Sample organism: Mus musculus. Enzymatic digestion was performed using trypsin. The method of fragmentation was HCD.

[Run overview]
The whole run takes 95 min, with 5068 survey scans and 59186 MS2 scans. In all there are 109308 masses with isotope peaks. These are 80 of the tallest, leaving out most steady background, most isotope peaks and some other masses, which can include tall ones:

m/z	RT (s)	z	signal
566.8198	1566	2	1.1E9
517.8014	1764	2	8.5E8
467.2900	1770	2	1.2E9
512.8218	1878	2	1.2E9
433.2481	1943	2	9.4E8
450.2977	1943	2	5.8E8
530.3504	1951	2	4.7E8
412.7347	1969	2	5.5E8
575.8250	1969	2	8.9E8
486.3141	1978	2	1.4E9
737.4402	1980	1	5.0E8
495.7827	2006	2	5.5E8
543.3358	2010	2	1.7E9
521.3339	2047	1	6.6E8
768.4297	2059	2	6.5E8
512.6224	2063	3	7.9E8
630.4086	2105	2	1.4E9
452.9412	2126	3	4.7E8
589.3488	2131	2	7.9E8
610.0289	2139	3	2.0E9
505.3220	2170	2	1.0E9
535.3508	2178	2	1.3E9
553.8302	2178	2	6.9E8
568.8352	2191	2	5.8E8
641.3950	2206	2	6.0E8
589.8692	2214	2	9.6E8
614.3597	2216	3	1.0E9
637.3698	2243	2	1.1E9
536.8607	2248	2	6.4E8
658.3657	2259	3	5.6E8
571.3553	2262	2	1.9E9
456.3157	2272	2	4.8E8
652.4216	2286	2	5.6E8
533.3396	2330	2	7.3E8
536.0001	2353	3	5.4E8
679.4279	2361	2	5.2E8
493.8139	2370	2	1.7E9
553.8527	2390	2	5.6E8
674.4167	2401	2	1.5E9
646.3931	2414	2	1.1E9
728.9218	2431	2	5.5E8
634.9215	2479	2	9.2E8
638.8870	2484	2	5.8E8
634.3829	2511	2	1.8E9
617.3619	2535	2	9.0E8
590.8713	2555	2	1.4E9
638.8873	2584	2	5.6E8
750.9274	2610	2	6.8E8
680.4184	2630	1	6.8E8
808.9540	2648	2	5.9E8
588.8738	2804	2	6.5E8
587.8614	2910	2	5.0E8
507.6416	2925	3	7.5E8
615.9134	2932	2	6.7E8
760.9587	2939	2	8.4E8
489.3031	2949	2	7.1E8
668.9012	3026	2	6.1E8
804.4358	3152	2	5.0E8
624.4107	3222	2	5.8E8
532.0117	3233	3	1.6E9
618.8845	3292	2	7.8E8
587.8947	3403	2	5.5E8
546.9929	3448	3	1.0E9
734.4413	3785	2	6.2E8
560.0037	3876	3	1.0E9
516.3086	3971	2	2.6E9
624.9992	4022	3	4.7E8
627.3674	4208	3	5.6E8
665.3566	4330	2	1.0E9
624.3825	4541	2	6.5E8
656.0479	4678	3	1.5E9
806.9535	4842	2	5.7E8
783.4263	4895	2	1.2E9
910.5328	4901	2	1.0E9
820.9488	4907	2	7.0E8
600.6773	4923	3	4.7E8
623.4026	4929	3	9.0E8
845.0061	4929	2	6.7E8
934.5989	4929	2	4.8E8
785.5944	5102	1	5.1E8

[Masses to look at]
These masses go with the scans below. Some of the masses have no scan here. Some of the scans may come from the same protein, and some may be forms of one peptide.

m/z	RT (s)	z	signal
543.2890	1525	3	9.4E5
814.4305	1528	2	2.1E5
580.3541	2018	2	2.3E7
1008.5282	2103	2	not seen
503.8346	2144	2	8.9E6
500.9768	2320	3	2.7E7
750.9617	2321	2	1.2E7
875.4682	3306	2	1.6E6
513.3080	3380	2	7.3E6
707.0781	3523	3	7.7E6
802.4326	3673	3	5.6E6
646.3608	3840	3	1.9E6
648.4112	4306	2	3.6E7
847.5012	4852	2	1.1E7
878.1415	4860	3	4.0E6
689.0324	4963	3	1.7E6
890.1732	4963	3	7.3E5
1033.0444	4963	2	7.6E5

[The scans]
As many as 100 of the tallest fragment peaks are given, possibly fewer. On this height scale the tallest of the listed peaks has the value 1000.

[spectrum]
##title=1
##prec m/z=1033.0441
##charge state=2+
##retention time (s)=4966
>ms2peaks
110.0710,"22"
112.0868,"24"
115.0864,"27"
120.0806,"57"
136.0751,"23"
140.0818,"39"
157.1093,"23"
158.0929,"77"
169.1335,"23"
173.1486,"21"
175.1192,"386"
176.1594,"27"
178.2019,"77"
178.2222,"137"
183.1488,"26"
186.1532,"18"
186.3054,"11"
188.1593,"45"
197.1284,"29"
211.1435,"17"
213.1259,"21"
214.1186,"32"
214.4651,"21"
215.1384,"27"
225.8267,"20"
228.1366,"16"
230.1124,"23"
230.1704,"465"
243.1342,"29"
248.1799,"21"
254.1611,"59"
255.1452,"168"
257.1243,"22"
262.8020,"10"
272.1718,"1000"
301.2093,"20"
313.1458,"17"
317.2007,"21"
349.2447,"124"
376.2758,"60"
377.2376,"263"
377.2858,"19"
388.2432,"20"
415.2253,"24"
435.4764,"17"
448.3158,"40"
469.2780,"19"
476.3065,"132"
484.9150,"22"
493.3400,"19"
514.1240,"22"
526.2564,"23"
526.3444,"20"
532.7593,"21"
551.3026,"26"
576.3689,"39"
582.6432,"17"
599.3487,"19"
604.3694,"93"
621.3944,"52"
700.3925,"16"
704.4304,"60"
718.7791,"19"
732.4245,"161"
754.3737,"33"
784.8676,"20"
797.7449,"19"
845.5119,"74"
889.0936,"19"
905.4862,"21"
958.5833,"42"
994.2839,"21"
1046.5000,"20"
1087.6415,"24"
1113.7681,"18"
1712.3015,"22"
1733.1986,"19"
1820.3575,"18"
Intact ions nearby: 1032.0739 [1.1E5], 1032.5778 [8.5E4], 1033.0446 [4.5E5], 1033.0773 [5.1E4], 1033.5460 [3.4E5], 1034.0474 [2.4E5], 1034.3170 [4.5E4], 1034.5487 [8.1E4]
Candidates:
  [+229.1629]-FVQQLLELFDSEDPR (99%)
Ions assigned: [(112.0868, "immonium R-NH3"), (120.0806, "immonium F"), (157.1093, "y1-H2O+"), (158.0929, "y1-NH3+"), (175.1192, "y1+"), (215.1384, "internal LE-CO"), (228.1366, "internal VQ"), (230.1704, "intact tag"), (243.1342, "internal LE"), (254.1611, "y2-H2O+"), (255.1452, "y2-NH3+"), (257.1243, "internal QQ"), (272.1718, "y2+"), (349.2447, "a1+"), (377.2376, "b1+"), (448.3158, "a2+"), (469.2780, "internal VQQL"), (476.3065, "b2+"), (576.3689, "a3+"), (604.3694, "b3+"), (704.4304, "a4+"), (732.4245, "b4+"), (845.5119, "b5+"), (958.5833, "b6+"), (1087.6415, "b7+")]

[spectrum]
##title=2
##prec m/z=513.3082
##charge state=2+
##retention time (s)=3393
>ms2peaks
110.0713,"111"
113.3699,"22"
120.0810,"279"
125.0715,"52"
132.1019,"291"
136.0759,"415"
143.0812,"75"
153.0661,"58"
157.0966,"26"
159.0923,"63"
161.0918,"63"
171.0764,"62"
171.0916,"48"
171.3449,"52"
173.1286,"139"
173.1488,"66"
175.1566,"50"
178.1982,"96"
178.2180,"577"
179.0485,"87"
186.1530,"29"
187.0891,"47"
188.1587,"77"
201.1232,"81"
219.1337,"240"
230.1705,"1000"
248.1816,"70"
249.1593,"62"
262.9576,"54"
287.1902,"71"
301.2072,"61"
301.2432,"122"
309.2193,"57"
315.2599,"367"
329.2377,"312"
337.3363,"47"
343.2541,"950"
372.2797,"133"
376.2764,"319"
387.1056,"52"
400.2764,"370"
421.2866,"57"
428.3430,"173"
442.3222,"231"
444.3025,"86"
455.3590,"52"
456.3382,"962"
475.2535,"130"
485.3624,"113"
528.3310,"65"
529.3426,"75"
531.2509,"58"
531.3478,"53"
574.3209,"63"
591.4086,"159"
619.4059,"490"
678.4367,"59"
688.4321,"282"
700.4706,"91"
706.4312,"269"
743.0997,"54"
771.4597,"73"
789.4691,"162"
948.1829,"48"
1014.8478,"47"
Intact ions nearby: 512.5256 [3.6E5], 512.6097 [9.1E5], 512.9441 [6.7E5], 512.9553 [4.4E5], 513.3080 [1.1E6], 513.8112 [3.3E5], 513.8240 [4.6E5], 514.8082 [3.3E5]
Candidates:
  [+229.1629]-LIYSTSL (99%)
Ions assigned: [(132.1019, "y1+"), (136.0759, "immonium Y"), (201.1232, "y2-H2O+"), (219.1337, "y2+"), (230.1705, "intact tag"), (315.2599, "a1+"), (343.2541, "b1+"), (428.3430, "a2+"), (456.3382, "b2+"), (591.4086, "a3+"), (619.4059, "b3+"), (678.4367, "a4+"), (706.4312, "b4+"), (789.4691, "b5-H2O+")]

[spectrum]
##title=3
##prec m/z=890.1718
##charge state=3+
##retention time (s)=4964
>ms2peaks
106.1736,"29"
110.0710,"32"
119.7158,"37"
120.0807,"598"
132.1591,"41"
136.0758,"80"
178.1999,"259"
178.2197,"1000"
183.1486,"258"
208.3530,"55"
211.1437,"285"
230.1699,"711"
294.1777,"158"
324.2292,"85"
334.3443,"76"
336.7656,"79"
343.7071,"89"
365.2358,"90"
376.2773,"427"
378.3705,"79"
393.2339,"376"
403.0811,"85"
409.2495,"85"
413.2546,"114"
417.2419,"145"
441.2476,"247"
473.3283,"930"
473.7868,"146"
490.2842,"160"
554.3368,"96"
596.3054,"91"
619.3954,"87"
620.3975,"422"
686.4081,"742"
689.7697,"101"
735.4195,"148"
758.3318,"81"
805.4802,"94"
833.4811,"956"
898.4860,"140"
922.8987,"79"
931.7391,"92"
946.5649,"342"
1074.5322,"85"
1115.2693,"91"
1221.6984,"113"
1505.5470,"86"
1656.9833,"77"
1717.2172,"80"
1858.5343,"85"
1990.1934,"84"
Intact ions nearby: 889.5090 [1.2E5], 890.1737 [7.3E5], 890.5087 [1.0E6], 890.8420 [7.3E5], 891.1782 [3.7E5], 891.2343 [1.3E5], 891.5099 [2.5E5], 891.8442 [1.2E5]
Candidates:
  [+229.1629]-YPPVFLVSSLDPLLYDFPK[+229.1629] (99%)
Ions assigned: [(120.0807, "immonium F"), (136.0758, "immonium Y"), (183.1486, "internal PL-CO"), (211.1437, "internal PL"), (230.1699, "intact tag"), (324.2292, "internal PLL"), (365.2358, "a1+"), (376.2773, "y1+"), (393.2339, "b1+"), (441.2476, "internal PPVF"), (473.3283, "y2+"), (490.2842, "b2+"), (554.3368, "internal PPVFL"), (620.3975, "y3+"), (686.4081, "b4+"), (735.4195, "y4+"), (805.4802, "a5+"), (833.4811, "b5+"), (898.4860, "y5+"), (946.5649, "b6+"), (1221.6984, "y8+")]

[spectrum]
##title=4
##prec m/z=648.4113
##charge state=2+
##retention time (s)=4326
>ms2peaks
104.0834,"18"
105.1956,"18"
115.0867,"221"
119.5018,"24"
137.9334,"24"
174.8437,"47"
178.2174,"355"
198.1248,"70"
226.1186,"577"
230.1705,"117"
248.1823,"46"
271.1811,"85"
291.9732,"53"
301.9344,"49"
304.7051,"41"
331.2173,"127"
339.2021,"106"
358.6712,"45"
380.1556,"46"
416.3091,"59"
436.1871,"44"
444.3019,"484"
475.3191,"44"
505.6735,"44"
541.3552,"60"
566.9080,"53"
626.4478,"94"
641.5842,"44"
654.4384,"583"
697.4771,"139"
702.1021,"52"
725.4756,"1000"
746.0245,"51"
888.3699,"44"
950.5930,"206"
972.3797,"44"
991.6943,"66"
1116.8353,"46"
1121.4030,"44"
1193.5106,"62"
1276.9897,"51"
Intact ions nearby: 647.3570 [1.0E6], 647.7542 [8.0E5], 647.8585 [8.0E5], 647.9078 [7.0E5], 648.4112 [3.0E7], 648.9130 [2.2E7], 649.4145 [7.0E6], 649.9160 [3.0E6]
Candidates:
  [+229.1629]-TLPLAPQLIT (99%)
Ions assigned: [(198.1248, "internal PQ-CO"), (226.1186, "internal PQ"), (230.1705, "intact tag"), (331.2173, "b1+"), (339.2021, "internal PQL"), (416.3091, "a2+"), (444.3019, "b2+"), (541.3552, "b3+"), (626.4478, "a4+"), (654.4384, "b4+"), (697.4771, "a5+"), (725.4756, "b5+"), (950.5930, "b7+")]

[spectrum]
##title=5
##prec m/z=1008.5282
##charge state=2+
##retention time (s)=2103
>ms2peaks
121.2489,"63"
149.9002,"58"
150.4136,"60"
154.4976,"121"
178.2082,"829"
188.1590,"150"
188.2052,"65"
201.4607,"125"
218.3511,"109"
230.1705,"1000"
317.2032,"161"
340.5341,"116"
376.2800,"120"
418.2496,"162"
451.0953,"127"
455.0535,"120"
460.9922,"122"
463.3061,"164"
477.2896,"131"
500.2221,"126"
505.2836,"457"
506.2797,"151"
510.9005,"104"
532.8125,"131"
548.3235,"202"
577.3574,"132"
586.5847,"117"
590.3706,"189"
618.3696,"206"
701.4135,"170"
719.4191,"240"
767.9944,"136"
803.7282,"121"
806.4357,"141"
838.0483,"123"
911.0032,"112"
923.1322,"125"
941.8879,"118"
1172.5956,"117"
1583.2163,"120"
Candidates:
  [+229.1629]-STSLTM[+15.9949]FPTNNNSK[+229.1629] (95%)
Ions assigned: [(230.1705, "intact tag"), (317.2032, "b1+"), (376.2800, "y1+"), (418.2496, "b2+"), (463.3061, "y2+"), (477.2896, "a3+"), (505.2836, "b3+"), (577.3574, "y3+"), (590.3706, "a4+"), (618.3696, "b4+"), (701.4135, "b5-H2O+"), (719.4191, "b5+")]

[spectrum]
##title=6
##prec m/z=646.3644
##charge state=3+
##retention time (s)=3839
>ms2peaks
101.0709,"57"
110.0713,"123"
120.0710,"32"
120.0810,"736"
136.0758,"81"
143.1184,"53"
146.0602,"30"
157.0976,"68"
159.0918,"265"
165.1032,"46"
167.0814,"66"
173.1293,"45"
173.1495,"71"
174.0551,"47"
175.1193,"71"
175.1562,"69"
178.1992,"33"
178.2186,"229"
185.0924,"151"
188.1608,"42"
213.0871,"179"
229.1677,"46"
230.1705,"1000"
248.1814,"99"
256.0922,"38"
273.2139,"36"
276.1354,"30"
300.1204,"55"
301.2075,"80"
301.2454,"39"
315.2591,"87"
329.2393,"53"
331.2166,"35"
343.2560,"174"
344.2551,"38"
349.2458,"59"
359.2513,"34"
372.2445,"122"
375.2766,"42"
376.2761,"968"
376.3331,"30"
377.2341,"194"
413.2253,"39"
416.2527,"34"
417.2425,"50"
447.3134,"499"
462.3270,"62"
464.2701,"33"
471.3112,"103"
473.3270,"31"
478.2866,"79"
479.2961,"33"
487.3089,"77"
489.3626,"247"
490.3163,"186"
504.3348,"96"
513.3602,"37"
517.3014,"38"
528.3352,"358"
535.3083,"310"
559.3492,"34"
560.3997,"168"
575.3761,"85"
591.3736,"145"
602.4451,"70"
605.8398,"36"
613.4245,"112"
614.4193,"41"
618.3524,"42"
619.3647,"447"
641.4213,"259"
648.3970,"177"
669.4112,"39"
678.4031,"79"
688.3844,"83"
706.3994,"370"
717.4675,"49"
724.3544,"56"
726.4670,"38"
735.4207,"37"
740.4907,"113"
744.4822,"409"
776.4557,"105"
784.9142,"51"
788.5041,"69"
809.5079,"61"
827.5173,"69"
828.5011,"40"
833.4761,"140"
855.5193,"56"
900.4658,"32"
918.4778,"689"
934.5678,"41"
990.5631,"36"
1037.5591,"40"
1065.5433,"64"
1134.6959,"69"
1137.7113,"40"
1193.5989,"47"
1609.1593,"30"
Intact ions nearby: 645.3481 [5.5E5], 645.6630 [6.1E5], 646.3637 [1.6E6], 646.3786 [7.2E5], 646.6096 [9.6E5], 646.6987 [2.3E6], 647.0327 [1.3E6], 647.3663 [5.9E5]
Candidates:
  [+229.1629]-FLESPDFQPSIAK[+229.1629] (99%)
Ions assigned: [(101.0709, "immonium Q"), (120.0810, "immonium F"), (157.0976, "internal SP-CO"), (167.0814, "internal SP-H2O"), (185.0924, "internal SP"), (213.0871, "internal PD"), (230.1705, "intact tag"), (276.1354, "internal FQ"), (300.1204, "internal SPD"), (349.2458, "a1+"), (359.2513, "y1-NH3+"), (376.2761, "y1+"), (377.2341, "b1+"), (447.3134, "y2+"), (462.3270, "a2+"), (490.3163, "b2+"), (560.3997, "y3+"), (591.3736, "a3+"), (619.3647, "b3+"), (678.4031, "a4+"), (688.3844, "b4-H2O+"), (706.3994, "b4+"), (726.4670, "y5-H2O+"), (744.4822, "y5+"), (855.5193, "y6-NH3+"), (900.4658, "b6-H2O+"), (918.4778, "b6+"), (1065.5433, "b7+"), (1193.5989, "b8+")]

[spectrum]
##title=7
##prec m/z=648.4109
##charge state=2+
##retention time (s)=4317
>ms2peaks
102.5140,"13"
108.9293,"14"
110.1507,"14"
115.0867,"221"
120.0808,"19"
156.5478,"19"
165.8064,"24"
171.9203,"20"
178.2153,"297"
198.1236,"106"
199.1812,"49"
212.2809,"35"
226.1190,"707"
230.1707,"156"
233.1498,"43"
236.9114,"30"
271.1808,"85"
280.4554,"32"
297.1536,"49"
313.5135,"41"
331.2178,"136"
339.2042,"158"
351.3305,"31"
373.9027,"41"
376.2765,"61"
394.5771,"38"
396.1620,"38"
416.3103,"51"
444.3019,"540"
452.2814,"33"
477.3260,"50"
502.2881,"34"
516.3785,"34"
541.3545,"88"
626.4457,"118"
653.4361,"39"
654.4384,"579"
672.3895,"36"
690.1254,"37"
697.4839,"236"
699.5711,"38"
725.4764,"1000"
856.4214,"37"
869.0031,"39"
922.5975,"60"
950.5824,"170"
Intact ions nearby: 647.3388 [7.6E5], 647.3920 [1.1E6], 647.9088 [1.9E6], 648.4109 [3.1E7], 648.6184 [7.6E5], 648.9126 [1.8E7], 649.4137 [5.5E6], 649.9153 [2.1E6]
The same precursor as scan 4 and at about the same time. Shared peaks include that scan's b1+, b2+, b3+, b4+, b5+ and b7+.
Candidates:
  [+229.1629]-TLPLAPQLIT (99%)
Ions assigned: [(198.1236, "internal PQ-CO"), (226.1190, "internal PQ"), (230.1707, "intact tag"), (233.1498, "y2+"), (297.1536, "internal APQ"), (331.2178, "b1+"), (339.2042, "internal PQL"), (416.3103, "a2+"), (444.3019, "b2+"), (541.3545, "b3+"), (626.4457, "a4+"), (654.4384, "b4+"), (697.4839, "a5+"), (725.4764, "b5+"), (922.5975, "a7+"), (950.5824, "b7+")]

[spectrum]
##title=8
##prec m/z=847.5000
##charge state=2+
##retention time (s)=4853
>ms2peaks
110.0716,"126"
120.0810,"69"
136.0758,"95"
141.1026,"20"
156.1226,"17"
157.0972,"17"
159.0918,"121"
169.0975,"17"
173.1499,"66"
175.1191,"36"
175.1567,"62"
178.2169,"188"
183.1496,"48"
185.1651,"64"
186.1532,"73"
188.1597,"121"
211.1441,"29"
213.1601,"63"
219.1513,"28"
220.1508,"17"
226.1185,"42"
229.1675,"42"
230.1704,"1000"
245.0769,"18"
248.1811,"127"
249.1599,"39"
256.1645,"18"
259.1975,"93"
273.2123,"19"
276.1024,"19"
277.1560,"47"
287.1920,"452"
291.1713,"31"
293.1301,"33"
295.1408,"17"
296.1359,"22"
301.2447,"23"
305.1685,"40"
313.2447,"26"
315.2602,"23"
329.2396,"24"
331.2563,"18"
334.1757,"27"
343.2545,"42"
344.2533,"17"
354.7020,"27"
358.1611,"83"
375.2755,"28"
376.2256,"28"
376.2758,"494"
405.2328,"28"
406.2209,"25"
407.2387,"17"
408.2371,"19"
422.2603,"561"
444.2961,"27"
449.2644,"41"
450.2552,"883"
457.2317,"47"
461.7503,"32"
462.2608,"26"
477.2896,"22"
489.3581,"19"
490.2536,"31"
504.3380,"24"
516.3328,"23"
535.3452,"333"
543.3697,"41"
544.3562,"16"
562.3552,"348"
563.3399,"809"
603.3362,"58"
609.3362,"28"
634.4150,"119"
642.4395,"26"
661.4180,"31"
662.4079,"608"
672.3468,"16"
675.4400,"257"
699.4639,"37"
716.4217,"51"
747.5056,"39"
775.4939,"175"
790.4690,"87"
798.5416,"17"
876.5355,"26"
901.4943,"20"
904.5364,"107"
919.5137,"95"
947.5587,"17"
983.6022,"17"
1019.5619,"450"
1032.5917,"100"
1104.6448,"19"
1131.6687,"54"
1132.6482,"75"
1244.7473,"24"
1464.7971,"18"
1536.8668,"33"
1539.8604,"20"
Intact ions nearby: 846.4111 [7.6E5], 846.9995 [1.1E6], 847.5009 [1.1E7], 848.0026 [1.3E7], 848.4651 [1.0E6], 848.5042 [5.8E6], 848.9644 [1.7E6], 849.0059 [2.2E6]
Candidates:
  [+229.1629]-GYIVIEDLWK[+229.1629] (99%)
Ions assigned: [(136.0758, "immonium Y"), (159.0918, "immonium W"), (185.1651, "internal IV-CO"), (213.1601, "internal IV"), (230.1704, "intact tag"), (245.0769, "internal ED"), (249.1599, "internal YI-CO"), (259.1975, "a1+"), (277.1560, "internal YI"), (287.1920, "b1+"), (358.1611, "internal IED"), (376.2256, "internal YIV"), (376.2758, "y1+"), (422.2603, "a2+"), (450.2552, "b2+"), (457.2317, "internal VIED"), (535.3452, "a3+"), (562.3552, "y2+"), (563.3399, "b3+"), (634.4150, "a4+"), (662.4079, "b4+"), (675.4400, "y3+"), (775.4939, "b5+"), (790.4690, "y4+"), (876.5355, "a6+"), (901.4943, "y5-H2O+"), (904.5364, "b6+"), (919.5137, "y5+"), (1019.5619, "b7+"), (1032.5917, "y6+"), (1104.6448, "a8+"), (1131.6687, "y7+"), (1132.6482, "b8+"), (1244.7473, "y8+")]

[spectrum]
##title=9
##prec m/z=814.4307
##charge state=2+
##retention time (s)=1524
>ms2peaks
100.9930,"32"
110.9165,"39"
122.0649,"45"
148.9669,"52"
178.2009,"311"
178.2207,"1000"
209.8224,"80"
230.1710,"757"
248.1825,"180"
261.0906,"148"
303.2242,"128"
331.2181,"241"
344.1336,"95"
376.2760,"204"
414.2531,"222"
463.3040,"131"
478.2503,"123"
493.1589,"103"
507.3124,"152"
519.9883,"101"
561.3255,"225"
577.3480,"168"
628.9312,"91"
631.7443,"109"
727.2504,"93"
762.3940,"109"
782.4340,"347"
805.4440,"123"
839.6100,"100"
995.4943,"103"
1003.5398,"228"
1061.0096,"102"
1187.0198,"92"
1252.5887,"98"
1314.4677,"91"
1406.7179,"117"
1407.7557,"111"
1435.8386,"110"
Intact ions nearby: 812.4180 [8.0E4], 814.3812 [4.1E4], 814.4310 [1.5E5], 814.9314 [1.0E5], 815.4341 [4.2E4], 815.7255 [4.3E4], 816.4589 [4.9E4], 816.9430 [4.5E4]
Against scan 5, this peptide measures about 388.19 Da lighter. The peaks in common include scan 5's y1+, y2+ and y3+. Shifted by that mass: that scan's b5+ to 331.2181 (b1+ here).
Candidates:
  [+229.1629]-TM[+15.9949]FPTNNNSK[+229.1629] (99%)
Ions assigned: [(230.1710, "intact tag"), (303.2242, "a1+"), (331.2181, "b1+"), (376.2760, "y1+"), (414.2531, "b2-CH4SO+"), (463.3040, "y2+"), (478.2503, "b2+"), (561.3255, "b3-CH4SO+"), (577.3480, "y3+"), (782.4340, "parent-CH4SO++"), (805.4440, "y5+"), (1003.5398, "y7+"), (1252.5887, "b9+")]

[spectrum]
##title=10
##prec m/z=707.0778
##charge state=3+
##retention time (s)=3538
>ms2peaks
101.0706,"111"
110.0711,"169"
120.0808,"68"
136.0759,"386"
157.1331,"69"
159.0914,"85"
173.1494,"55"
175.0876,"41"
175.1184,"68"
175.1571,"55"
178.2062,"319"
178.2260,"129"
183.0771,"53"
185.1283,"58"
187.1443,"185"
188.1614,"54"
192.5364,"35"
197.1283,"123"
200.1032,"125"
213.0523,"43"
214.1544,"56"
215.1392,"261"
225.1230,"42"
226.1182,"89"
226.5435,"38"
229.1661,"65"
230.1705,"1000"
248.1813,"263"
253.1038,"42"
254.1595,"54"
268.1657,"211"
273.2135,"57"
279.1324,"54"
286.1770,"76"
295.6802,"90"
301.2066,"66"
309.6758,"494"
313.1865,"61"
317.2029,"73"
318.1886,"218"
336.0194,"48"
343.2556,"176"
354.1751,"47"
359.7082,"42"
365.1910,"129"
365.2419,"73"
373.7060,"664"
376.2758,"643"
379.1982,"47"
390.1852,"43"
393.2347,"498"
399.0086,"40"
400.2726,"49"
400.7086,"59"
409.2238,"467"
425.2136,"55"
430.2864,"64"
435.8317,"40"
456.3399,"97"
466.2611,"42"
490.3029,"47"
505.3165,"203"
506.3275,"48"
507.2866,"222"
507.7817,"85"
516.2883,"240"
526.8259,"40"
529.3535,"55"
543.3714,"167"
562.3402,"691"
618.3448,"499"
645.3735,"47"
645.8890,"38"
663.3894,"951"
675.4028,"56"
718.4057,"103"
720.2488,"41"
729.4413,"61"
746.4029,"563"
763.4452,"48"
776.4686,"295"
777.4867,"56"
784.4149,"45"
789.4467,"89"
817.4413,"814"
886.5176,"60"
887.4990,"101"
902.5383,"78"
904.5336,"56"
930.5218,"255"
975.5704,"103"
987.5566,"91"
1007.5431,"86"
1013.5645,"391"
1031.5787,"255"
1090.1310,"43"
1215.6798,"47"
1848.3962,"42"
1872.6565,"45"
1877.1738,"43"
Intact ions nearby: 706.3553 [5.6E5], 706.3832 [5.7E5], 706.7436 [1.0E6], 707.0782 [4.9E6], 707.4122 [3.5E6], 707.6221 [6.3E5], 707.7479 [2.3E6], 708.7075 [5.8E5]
Candidates:
  [+229.1629]-YPQQAITIAQITGEK[+229.1629] (99%)
Ions assigned: [(101.0706, "immonium Q"), (136.0759, "immonium Y"), (157.1331, "internal AI-CO"), (185.1283, "internal AI"), (187.1443, "internal IT-CO"), (197.1283, "internal IT-H2O"), (200.1032, "internal QA"), (215.1392, "internal IT"), (226.1182, "internal PQ"), (230.1705, "intact tag"), (268.1657, "internal AIT-H2O"), (286.1770, "internal AIT"), (313.1865, "internal QAI"), (354.1751, "internal PQQ"), (365.2419, "a1+"), (376.2758, "y1+"), (393.2347, "b1+"), (425.2136, "internal PQQA"), (505.3165, "y2+"), (562.3402, "y3+"), (618.3448, "b3+"), (645.3735, "y4-H2O+"), (663.3894, "y4+"), (718.4057, "a4+"), (746.4029, "b4+"), (776.4686, "y5+"), (789.4467, "a5+"), (817.4413, "b5+"), (886.5176, "y6-H2O+"), (887.4990, "y6-NH3+"), (904.5336, "y6+"), (930.5218, "b6+"), (975.5704, "y7+"), (1013.5645, "b7-H2O+"), (1031.5787, "b7+"), (1215.6798, "b9+")]

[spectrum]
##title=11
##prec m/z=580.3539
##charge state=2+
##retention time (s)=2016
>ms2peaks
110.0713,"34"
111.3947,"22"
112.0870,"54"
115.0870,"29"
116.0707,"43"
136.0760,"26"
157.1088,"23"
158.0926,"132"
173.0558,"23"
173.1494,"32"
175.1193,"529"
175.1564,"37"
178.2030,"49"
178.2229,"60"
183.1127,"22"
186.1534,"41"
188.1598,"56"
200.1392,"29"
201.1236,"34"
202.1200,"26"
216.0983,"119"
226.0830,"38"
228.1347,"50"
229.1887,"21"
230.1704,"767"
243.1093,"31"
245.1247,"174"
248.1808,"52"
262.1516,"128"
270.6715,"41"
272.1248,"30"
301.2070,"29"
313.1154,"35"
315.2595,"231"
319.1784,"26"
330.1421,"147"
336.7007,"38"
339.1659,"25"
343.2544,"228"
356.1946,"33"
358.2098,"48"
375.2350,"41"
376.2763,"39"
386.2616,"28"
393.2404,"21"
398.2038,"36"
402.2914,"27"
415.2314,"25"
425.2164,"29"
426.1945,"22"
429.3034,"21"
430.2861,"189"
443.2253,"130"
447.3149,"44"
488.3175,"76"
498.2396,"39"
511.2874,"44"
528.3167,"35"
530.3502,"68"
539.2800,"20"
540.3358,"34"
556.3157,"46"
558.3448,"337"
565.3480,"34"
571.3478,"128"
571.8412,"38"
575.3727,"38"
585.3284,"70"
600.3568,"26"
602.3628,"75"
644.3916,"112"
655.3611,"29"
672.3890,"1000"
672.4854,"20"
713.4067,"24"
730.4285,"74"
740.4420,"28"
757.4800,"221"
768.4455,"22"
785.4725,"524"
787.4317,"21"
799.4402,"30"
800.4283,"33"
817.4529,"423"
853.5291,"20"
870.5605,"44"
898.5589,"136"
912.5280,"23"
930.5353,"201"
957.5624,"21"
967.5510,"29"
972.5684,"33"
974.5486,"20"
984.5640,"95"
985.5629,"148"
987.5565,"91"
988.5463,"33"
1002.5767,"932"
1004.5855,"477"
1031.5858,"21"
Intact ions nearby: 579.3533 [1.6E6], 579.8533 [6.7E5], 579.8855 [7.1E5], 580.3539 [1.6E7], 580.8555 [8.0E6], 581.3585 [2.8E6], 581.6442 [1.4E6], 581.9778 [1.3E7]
Candidates:
  [+229.1629]-LSQNLISR (99%)
Ions assigned: [(112.0870, "immonium R-NH3"), (157.1088, "y1-H2O+"), (158.0926, "y1-NH3+"), (175.1193, "y1+"), (183.1127, "internal IS-H2O"), (200.1392, "internal NL-CO"), (201.1236, "internal IS"), (216.0983, "internal SQ"), (228.1347, "internal NL"), (230.1704, "intact tag"), (243.1093, "internal QN"), (245.1247, "y2-NH3+"), (262.1516, "y2+"), (315.2595, "a1+"), (330.1421, "internal SQN"), (343.2544, "b1+"), (356.1946, "internal QNL"), (358.2098, "y3-NH3+"), (375.2350, "y3+"), (402.2914, "a2+"), (430.2861, "b2+"), (443.2253, "internal SQNL"), (488.3175, "y4+"), (530.3502, "a3+"), (540.3358, "b3-H2O+"), (558.3448, "b3+"), (571.3478, "parent-H2O++"), (571.8412, "parent-NH3++"), (602.3628, "y5+"), (644.3916, "a4+"), (655.3611, "b4-NH3+"), (672.3890, "b4+"), (730.4285, "y6+"), (757.4800, "a5+"), (768.4455, "b5-NH3+"), (785.4725, "b5+"), (799.4402, "y7-H2O+"), (800.4283, "y7-NH3+"), (817.4529, "y7+"), (870.5605, "a6+"), (898.5589, "b6+")]

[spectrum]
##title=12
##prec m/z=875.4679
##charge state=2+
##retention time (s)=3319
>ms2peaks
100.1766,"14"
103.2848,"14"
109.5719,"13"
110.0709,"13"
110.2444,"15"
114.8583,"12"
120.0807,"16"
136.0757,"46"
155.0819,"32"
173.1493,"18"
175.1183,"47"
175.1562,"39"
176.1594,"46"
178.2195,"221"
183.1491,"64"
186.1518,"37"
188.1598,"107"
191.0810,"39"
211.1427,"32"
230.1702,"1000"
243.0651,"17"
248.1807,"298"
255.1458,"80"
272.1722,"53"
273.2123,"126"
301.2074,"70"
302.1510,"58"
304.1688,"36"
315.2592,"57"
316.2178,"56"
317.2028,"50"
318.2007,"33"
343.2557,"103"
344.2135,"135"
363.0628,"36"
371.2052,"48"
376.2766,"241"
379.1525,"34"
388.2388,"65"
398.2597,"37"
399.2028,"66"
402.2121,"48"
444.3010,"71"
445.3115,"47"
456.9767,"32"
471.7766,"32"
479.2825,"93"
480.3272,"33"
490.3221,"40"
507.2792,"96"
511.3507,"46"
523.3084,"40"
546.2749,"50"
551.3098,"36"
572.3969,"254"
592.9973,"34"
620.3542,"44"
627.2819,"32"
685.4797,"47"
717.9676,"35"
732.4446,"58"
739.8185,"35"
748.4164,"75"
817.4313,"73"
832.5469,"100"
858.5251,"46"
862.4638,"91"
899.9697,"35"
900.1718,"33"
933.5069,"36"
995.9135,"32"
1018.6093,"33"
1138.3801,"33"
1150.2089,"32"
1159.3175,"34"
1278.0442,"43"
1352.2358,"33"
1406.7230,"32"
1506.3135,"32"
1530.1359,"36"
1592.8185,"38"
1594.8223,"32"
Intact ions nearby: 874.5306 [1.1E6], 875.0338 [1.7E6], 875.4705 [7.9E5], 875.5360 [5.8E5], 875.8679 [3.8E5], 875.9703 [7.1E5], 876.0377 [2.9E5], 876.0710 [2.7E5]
Candidates:
  [+229.1629]-NYLQNAPPGFFPR (99%)
Ions assigned: [(120.0807, "immonium F"), (136.0757, "immonium Y"), (175.1183, "y1+"), (230.1702, "intact tag"), (255.1458, "y2-NH3+"), (272.1722, "y2+"), (316.2178, "a1+"), (344.2135, "b1+"), (402.2121, "y3-NH3+"), (479.2825, "a2+"), (507.2792, "b2+"), (620.3542, "b3+"), (748.4164, "b4+"), (817.4313, "y7+"), (862.4638, "b5+"), (933.5069, "b6+"), (1406.7230, "y12+")]

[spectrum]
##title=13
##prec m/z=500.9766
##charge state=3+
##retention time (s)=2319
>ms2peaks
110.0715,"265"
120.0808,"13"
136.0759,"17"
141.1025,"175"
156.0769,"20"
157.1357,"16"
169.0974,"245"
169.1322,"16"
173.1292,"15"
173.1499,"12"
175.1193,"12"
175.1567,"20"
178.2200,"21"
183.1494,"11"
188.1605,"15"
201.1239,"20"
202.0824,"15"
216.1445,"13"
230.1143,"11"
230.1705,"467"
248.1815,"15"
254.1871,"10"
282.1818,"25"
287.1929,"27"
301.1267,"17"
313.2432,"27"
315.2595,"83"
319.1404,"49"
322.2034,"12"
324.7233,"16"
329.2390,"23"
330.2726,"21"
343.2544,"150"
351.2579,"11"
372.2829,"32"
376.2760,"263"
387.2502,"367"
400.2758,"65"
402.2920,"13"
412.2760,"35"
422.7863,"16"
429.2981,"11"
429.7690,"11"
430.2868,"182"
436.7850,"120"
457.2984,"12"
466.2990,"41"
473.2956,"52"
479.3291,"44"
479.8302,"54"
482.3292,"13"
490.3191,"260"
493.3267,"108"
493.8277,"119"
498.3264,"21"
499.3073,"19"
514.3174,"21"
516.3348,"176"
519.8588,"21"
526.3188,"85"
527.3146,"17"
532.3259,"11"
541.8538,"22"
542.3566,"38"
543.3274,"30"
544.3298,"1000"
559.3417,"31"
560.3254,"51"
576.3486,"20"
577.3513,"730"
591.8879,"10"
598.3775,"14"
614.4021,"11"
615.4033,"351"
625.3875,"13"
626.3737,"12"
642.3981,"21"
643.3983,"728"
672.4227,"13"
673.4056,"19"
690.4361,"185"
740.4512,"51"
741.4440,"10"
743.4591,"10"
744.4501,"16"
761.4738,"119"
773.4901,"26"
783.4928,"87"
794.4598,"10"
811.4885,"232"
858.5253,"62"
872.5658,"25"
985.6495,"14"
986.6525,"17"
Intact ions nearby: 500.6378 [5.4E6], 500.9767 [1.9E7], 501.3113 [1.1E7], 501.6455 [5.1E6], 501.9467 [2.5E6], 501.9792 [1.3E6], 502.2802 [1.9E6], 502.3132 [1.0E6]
Candidates:
  [+229.1629]-ISNVPAISNK[+229.1629] (99%)
Ions assigned: [(141.1025, "internal PA-CO"), (169.0974, "internal PA"), (173.1292, "internal IS-CO"), (201.1239, "internal IS"), (202.0824, "internal SN"), (230.1705, "intact tag"), (282.1818, "internal PAI"), (315.2595, "a1+"), (343.2544, "b1+"), (376.2760, "y1+"), (402.2920, "a2+"), (412.2760, "b2-H2O+"), (429.7690, "y6++"), (430.2868, "b2+"), (473.2956, "y2-NH3+"), (490.3191, "y2+"), (516.3348, "a3+"), (526.3188, "b3-H2O+"), (527.3146, "y8-H2O++"), (544.3298, "b3+"), (559.3417, "y3-H2O+"), (560.3254, "y3-NH3+"), (577.3513, "y3+"), (615.4033, "a4+"), (625.3875, "b4-H2O+"), (626.3737, "b4-NH3+"), (643.3983, "b4+"), (672.4227, "y4-H2O+"), (673.4056, "y4-NH3+"), (690.4361, "y4+"), (740.4512, "b5+"), (743.4591, "y5-H2O+"), (744.4501, "y5-NH3+"), (761.4738, "y5+"), (783.4928, "a6+"), (794.4598, "b6-NH3+"), (811.4885, "b6+"), (858.5253, "y6+")]

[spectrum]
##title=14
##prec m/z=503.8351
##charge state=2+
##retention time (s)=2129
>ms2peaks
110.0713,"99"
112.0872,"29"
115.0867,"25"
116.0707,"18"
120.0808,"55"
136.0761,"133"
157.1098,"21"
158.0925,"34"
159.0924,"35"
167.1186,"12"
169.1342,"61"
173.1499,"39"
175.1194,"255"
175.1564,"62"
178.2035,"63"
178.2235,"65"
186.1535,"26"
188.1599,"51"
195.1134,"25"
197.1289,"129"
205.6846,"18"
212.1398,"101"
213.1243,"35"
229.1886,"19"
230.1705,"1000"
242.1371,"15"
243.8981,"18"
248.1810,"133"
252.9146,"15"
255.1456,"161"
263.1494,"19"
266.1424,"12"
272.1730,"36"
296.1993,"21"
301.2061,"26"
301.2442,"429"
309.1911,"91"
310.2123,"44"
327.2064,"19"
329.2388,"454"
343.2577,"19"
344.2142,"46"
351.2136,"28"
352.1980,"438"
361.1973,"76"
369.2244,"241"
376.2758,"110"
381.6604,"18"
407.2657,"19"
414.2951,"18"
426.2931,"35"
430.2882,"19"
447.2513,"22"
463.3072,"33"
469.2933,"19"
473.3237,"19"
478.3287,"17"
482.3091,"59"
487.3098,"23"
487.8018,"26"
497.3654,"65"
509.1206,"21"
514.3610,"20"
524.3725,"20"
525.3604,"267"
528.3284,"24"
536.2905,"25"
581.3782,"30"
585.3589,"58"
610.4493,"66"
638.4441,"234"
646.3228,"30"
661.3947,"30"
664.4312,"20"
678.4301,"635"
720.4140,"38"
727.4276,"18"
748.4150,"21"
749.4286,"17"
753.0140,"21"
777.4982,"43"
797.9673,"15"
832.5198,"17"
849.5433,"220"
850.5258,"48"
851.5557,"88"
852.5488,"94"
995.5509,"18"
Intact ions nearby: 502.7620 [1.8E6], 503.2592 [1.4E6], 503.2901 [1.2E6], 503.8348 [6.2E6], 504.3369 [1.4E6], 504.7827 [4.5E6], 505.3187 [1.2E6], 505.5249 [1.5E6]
Candidates:
  [+229.1629]-VPVIPPR (99%)
Ions assigned: [(112.0872, "immonium R-NH3"), (157.1098, "y1-H2O+"), (158.0925, "y1-NH3+"), (167.1186, "internal PP-CO"), (169.1342, "internal PV-CO"), (175.1194, "y1+"), (195.1134, "internal PP"), (197.1289, "internal PV"), (230.1705, "intact tag"), (255.1456, "y2-NH3+"), (272.1730, "y2+"), (301.2442, "a1+"), (310.2123, "internal PVI"), (329.2388, "b1+"), (351.2136, "y3-H2O+"), (352.1980, "y3-NH3+"), (369.2244, "y3+"), (407.2657, "internal PVIP"), (426.2931, "b2+"), (482.3091, "y4+"), (497.3654, "a3+"), (525.3604, "b3+"), (581.3782, "y5+"), (610.4493, "a4+"), (638.4441, "b4+"), (678.4301, "y6+")]

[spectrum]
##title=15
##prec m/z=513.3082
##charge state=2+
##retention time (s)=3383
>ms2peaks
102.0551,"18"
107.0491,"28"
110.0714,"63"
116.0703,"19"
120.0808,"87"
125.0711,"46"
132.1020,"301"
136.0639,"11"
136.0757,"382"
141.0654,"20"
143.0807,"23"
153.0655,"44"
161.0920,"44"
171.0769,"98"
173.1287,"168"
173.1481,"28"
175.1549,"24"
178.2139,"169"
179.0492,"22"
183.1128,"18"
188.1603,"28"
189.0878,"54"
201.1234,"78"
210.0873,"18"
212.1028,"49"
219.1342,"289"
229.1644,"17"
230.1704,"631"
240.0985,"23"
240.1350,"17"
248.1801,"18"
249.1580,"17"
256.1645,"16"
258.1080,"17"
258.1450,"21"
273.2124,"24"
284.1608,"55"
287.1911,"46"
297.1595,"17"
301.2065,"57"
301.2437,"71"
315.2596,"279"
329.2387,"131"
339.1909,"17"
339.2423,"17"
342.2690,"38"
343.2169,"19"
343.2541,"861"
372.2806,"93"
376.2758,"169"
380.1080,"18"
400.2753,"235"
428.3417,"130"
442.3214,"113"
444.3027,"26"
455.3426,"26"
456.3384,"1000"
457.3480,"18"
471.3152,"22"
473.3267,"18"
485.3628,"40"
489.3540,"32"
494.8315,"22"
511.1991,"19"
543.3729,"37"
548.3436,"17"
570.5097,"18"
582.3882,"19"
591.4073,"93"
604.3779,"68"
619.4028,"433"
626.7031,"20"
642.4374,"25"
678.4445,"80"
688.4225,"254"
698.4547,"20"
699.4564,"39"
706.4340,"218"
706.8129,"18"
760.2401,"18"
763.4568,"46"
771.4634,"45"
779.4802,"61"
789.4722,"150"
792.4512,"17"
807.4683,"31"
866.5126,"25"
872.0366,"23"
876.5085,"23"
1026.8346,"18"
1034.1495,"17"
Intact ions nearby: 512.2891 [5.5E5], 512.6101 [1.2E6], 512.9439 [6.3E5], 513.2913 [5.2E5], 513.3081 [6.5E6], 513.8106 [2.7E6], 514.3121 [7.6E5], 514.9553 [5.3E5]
The same precursor as scan 2 and at about the same time. The peaks in common include that scan's b1+, b2+, b3+, b4+, y1+ and y2+.
Candidates:
  [+229.1629]-LIYSTSL (98%)
Ions assigned: [(132.1020, "y1+"), (136.0757, "immonium Y"), (161.0920, "internal ST-CO"), (171.0769, "internal ST-H2O"), (189.0878, "internal ST"), (201.1234, "y2-H2O+"), (219.1342, "y2+"), (230.1704, "intact tag"), (315.2596, "a1+"), (343.2541, "b1+"), (428.3417, "a2+"), (456.3384, "b2+"), (591.4073, "a3+"), (619.4028, "b3+"), (688.4225, "b4-H2O+"), (706.4340, "b4+"), (789.4722, "b5-H2O+"), (876.5085, "b6-H2O+")]

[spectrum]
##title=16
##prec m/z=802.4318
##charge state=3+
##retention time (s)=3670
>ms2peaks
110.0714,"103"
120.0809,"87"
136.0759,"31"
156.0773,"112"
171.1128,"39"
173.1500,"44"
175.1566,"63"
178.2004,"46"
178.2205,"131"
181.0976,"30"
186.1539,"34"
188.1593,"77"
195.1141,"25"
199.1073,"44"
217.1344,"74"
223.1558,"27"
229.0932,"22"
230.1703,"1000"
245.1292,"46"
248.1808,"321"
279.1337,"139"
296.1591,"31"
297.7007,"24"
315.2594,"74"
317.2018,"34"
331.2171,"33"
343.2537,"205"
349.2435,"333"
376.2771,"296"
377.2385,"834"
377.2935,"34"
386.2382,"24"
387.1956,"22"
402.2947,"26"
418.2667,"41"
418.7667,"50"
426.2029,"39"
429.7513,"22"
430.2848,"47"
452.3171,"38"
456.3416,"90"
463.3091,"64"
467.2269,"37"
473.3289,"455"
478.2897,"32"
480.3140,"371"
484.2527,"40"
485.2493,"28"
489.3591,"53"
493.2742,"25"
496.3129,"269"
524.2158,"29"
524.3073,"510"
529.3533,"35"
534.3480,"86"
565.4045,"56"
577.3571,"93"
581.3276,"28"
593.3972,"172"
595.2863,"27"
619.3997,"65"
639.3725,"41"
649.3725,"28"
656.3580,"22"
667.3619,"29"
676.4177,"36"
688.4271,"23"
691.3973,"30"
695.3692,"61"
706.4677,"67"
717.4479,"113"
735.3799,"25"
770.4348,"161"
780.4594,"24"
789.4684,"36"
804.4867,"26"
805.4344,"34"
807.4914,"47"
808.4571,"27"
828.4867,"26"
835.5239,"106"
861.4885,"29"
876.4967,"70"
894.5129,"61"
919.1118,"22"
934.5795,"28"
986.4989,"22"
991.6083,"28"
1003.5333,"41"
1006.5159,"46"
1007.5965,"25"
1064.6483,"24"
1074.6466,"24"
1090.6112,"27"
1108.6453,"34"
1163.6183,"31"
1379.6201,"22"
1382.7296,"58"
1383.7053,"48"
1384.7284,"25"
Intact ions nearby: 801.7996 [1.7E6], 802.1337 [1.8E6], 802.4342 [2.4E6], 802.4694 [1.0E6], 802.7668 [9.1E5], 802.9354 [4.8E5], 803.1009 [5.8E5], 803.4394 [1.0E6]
Against scan 5, this peptide measures about 389.23 Da heavier. Recurring here: scan 5's y1+, y2+ and y3+. Moved by the same mass: scan 5's b2+ to 807.4914 (b5+ here), b3+ to 894.5129 (b6+ here), b4+ to 1007.5965 (b7+ here), b5+ to 1108.6453 (b8+ here).
Candidates:
  [+229.1629]-LIYSTSLTM[+15.9949]FPTNNNSK[+229.1629] (99%)
Ions assigned: [(120.0809, "immonium F"), (136.0759, "immonium Y"), (223.1558, "y2-H2O++"), (230.1703, "intact tag"), (315.2594, "a1+"), (343.2537, "b1+"), (376.2771, "y1+"), (456.3416, "b2+"), (463.3091, "y2+"), (493.2742, "y7-H2O++"), (577.3571, "y3+"), (619.3997, "b3+"), (688.4271, "b4-H2O+"), (691.3973, "y4+"), (789.4684, "b5-H2O+"), (805.4344, "y5+"), (807.4914, "b5+"), (876.4967, "b6-H2O+"), (894.5129, "b6+"), (986.4989, "y7-NH3+"), (1003.5333, "y7+"), (1007.5965, "b7+"), (1108.6453, "b8+"), (1384.7284, "b10-H2O+")]

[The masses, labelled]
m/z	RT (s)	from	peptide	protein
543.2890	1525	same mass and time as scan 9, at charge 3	[+229.1629]-TM[+15.9949]FPTNNNSK[+229.1629]	mt-Nd2
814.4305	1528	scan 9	[+229.1629]-TM[+15.9949]FPTNNNSK[+229.1629]	mt-Nd2
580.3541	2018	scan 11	[+229.1629]-LSQNLISR	Prelp
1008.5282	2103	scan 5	[+229.1629]-STSLTM[+15.9949]FPTNNNSK[+229.1629]	mt-Nd2
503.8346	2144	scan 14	[+229.1629]-VPVIPPR	Prelp
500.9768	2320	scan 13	[+229.1629]-ISNVPAISNK[+229.1629]	Prelp
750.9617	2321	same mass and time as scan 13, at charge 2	[+229.1629]-ISNVPAISNK[+229.1629]	Prelp
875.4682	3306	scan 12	[+229.1629]-NYLQNAPPGFFPR	Apoo
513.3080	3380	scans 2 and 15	[+229.1629]-LIYSTSL	mt-Nd2
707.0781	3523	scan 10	[+229.1629]-YPQQAITIAQITGEK[+229.1629]	Apoo
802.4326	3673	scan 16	[+229.1629]-LIYSTSLTM[+15.9949]FPTNNNSK[+229.1629]	mt-Nd2
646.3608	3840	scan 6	[+229.1629]-FLESPDFQPSIAK[+229.1629]	Ppp2r5a
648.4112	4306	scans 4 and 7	[+229.1629]-TLPLAPQLIT	mt-Nd2
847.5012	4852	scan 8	[+229.1629]-GYIVIEDLWK[+229.1629]	Apoo
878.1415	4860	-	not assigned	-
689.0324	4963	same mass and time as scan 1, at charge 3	[+229.1629]-FVQQLLELFDSEDPR	Ppp2r5a
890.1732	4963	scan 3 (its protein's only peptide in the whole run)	[+229.1629]-YPPVFLVSSLDPLLYDFPK[+229.1629]	Irgm1 (rests on one peptide)
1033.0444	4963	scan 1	[+229.1629]-FVQQLLELFDSEDPR	Ppp2r5a

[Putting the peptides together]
- Scans 1 and 6: 2 peptides of Serine/threonine-protein phosphatase 2A 56 kDa regulatory subunit alpha isoform (Ppp2r5a, Q6PD03). These scans cover residues 169-181 and 188-202 of its 486 residues.
- Scans 2, 4, 5, 7, 9, 15 and 16: 5 peptides of NADH-ubiquinone oxidoreductase chain 2 (mt-Nd2, P03893). These scans cover residues 296-312 and 336-345 of its 345 residues.
- Scans 8, 10 and 12: 3 peptides of MICOS complex subunit Mic26 (Apoo, Q9DCZ4). These scans cover residues 101-113, 151-165 and 173-182 of its 198 residues.
- Scans 11, 13 and 14: 3 peptides of Prolargin (Prelp, Q9JK53). These scans cover residues 93-99, 174-181 and 299-308 of its 378 residues.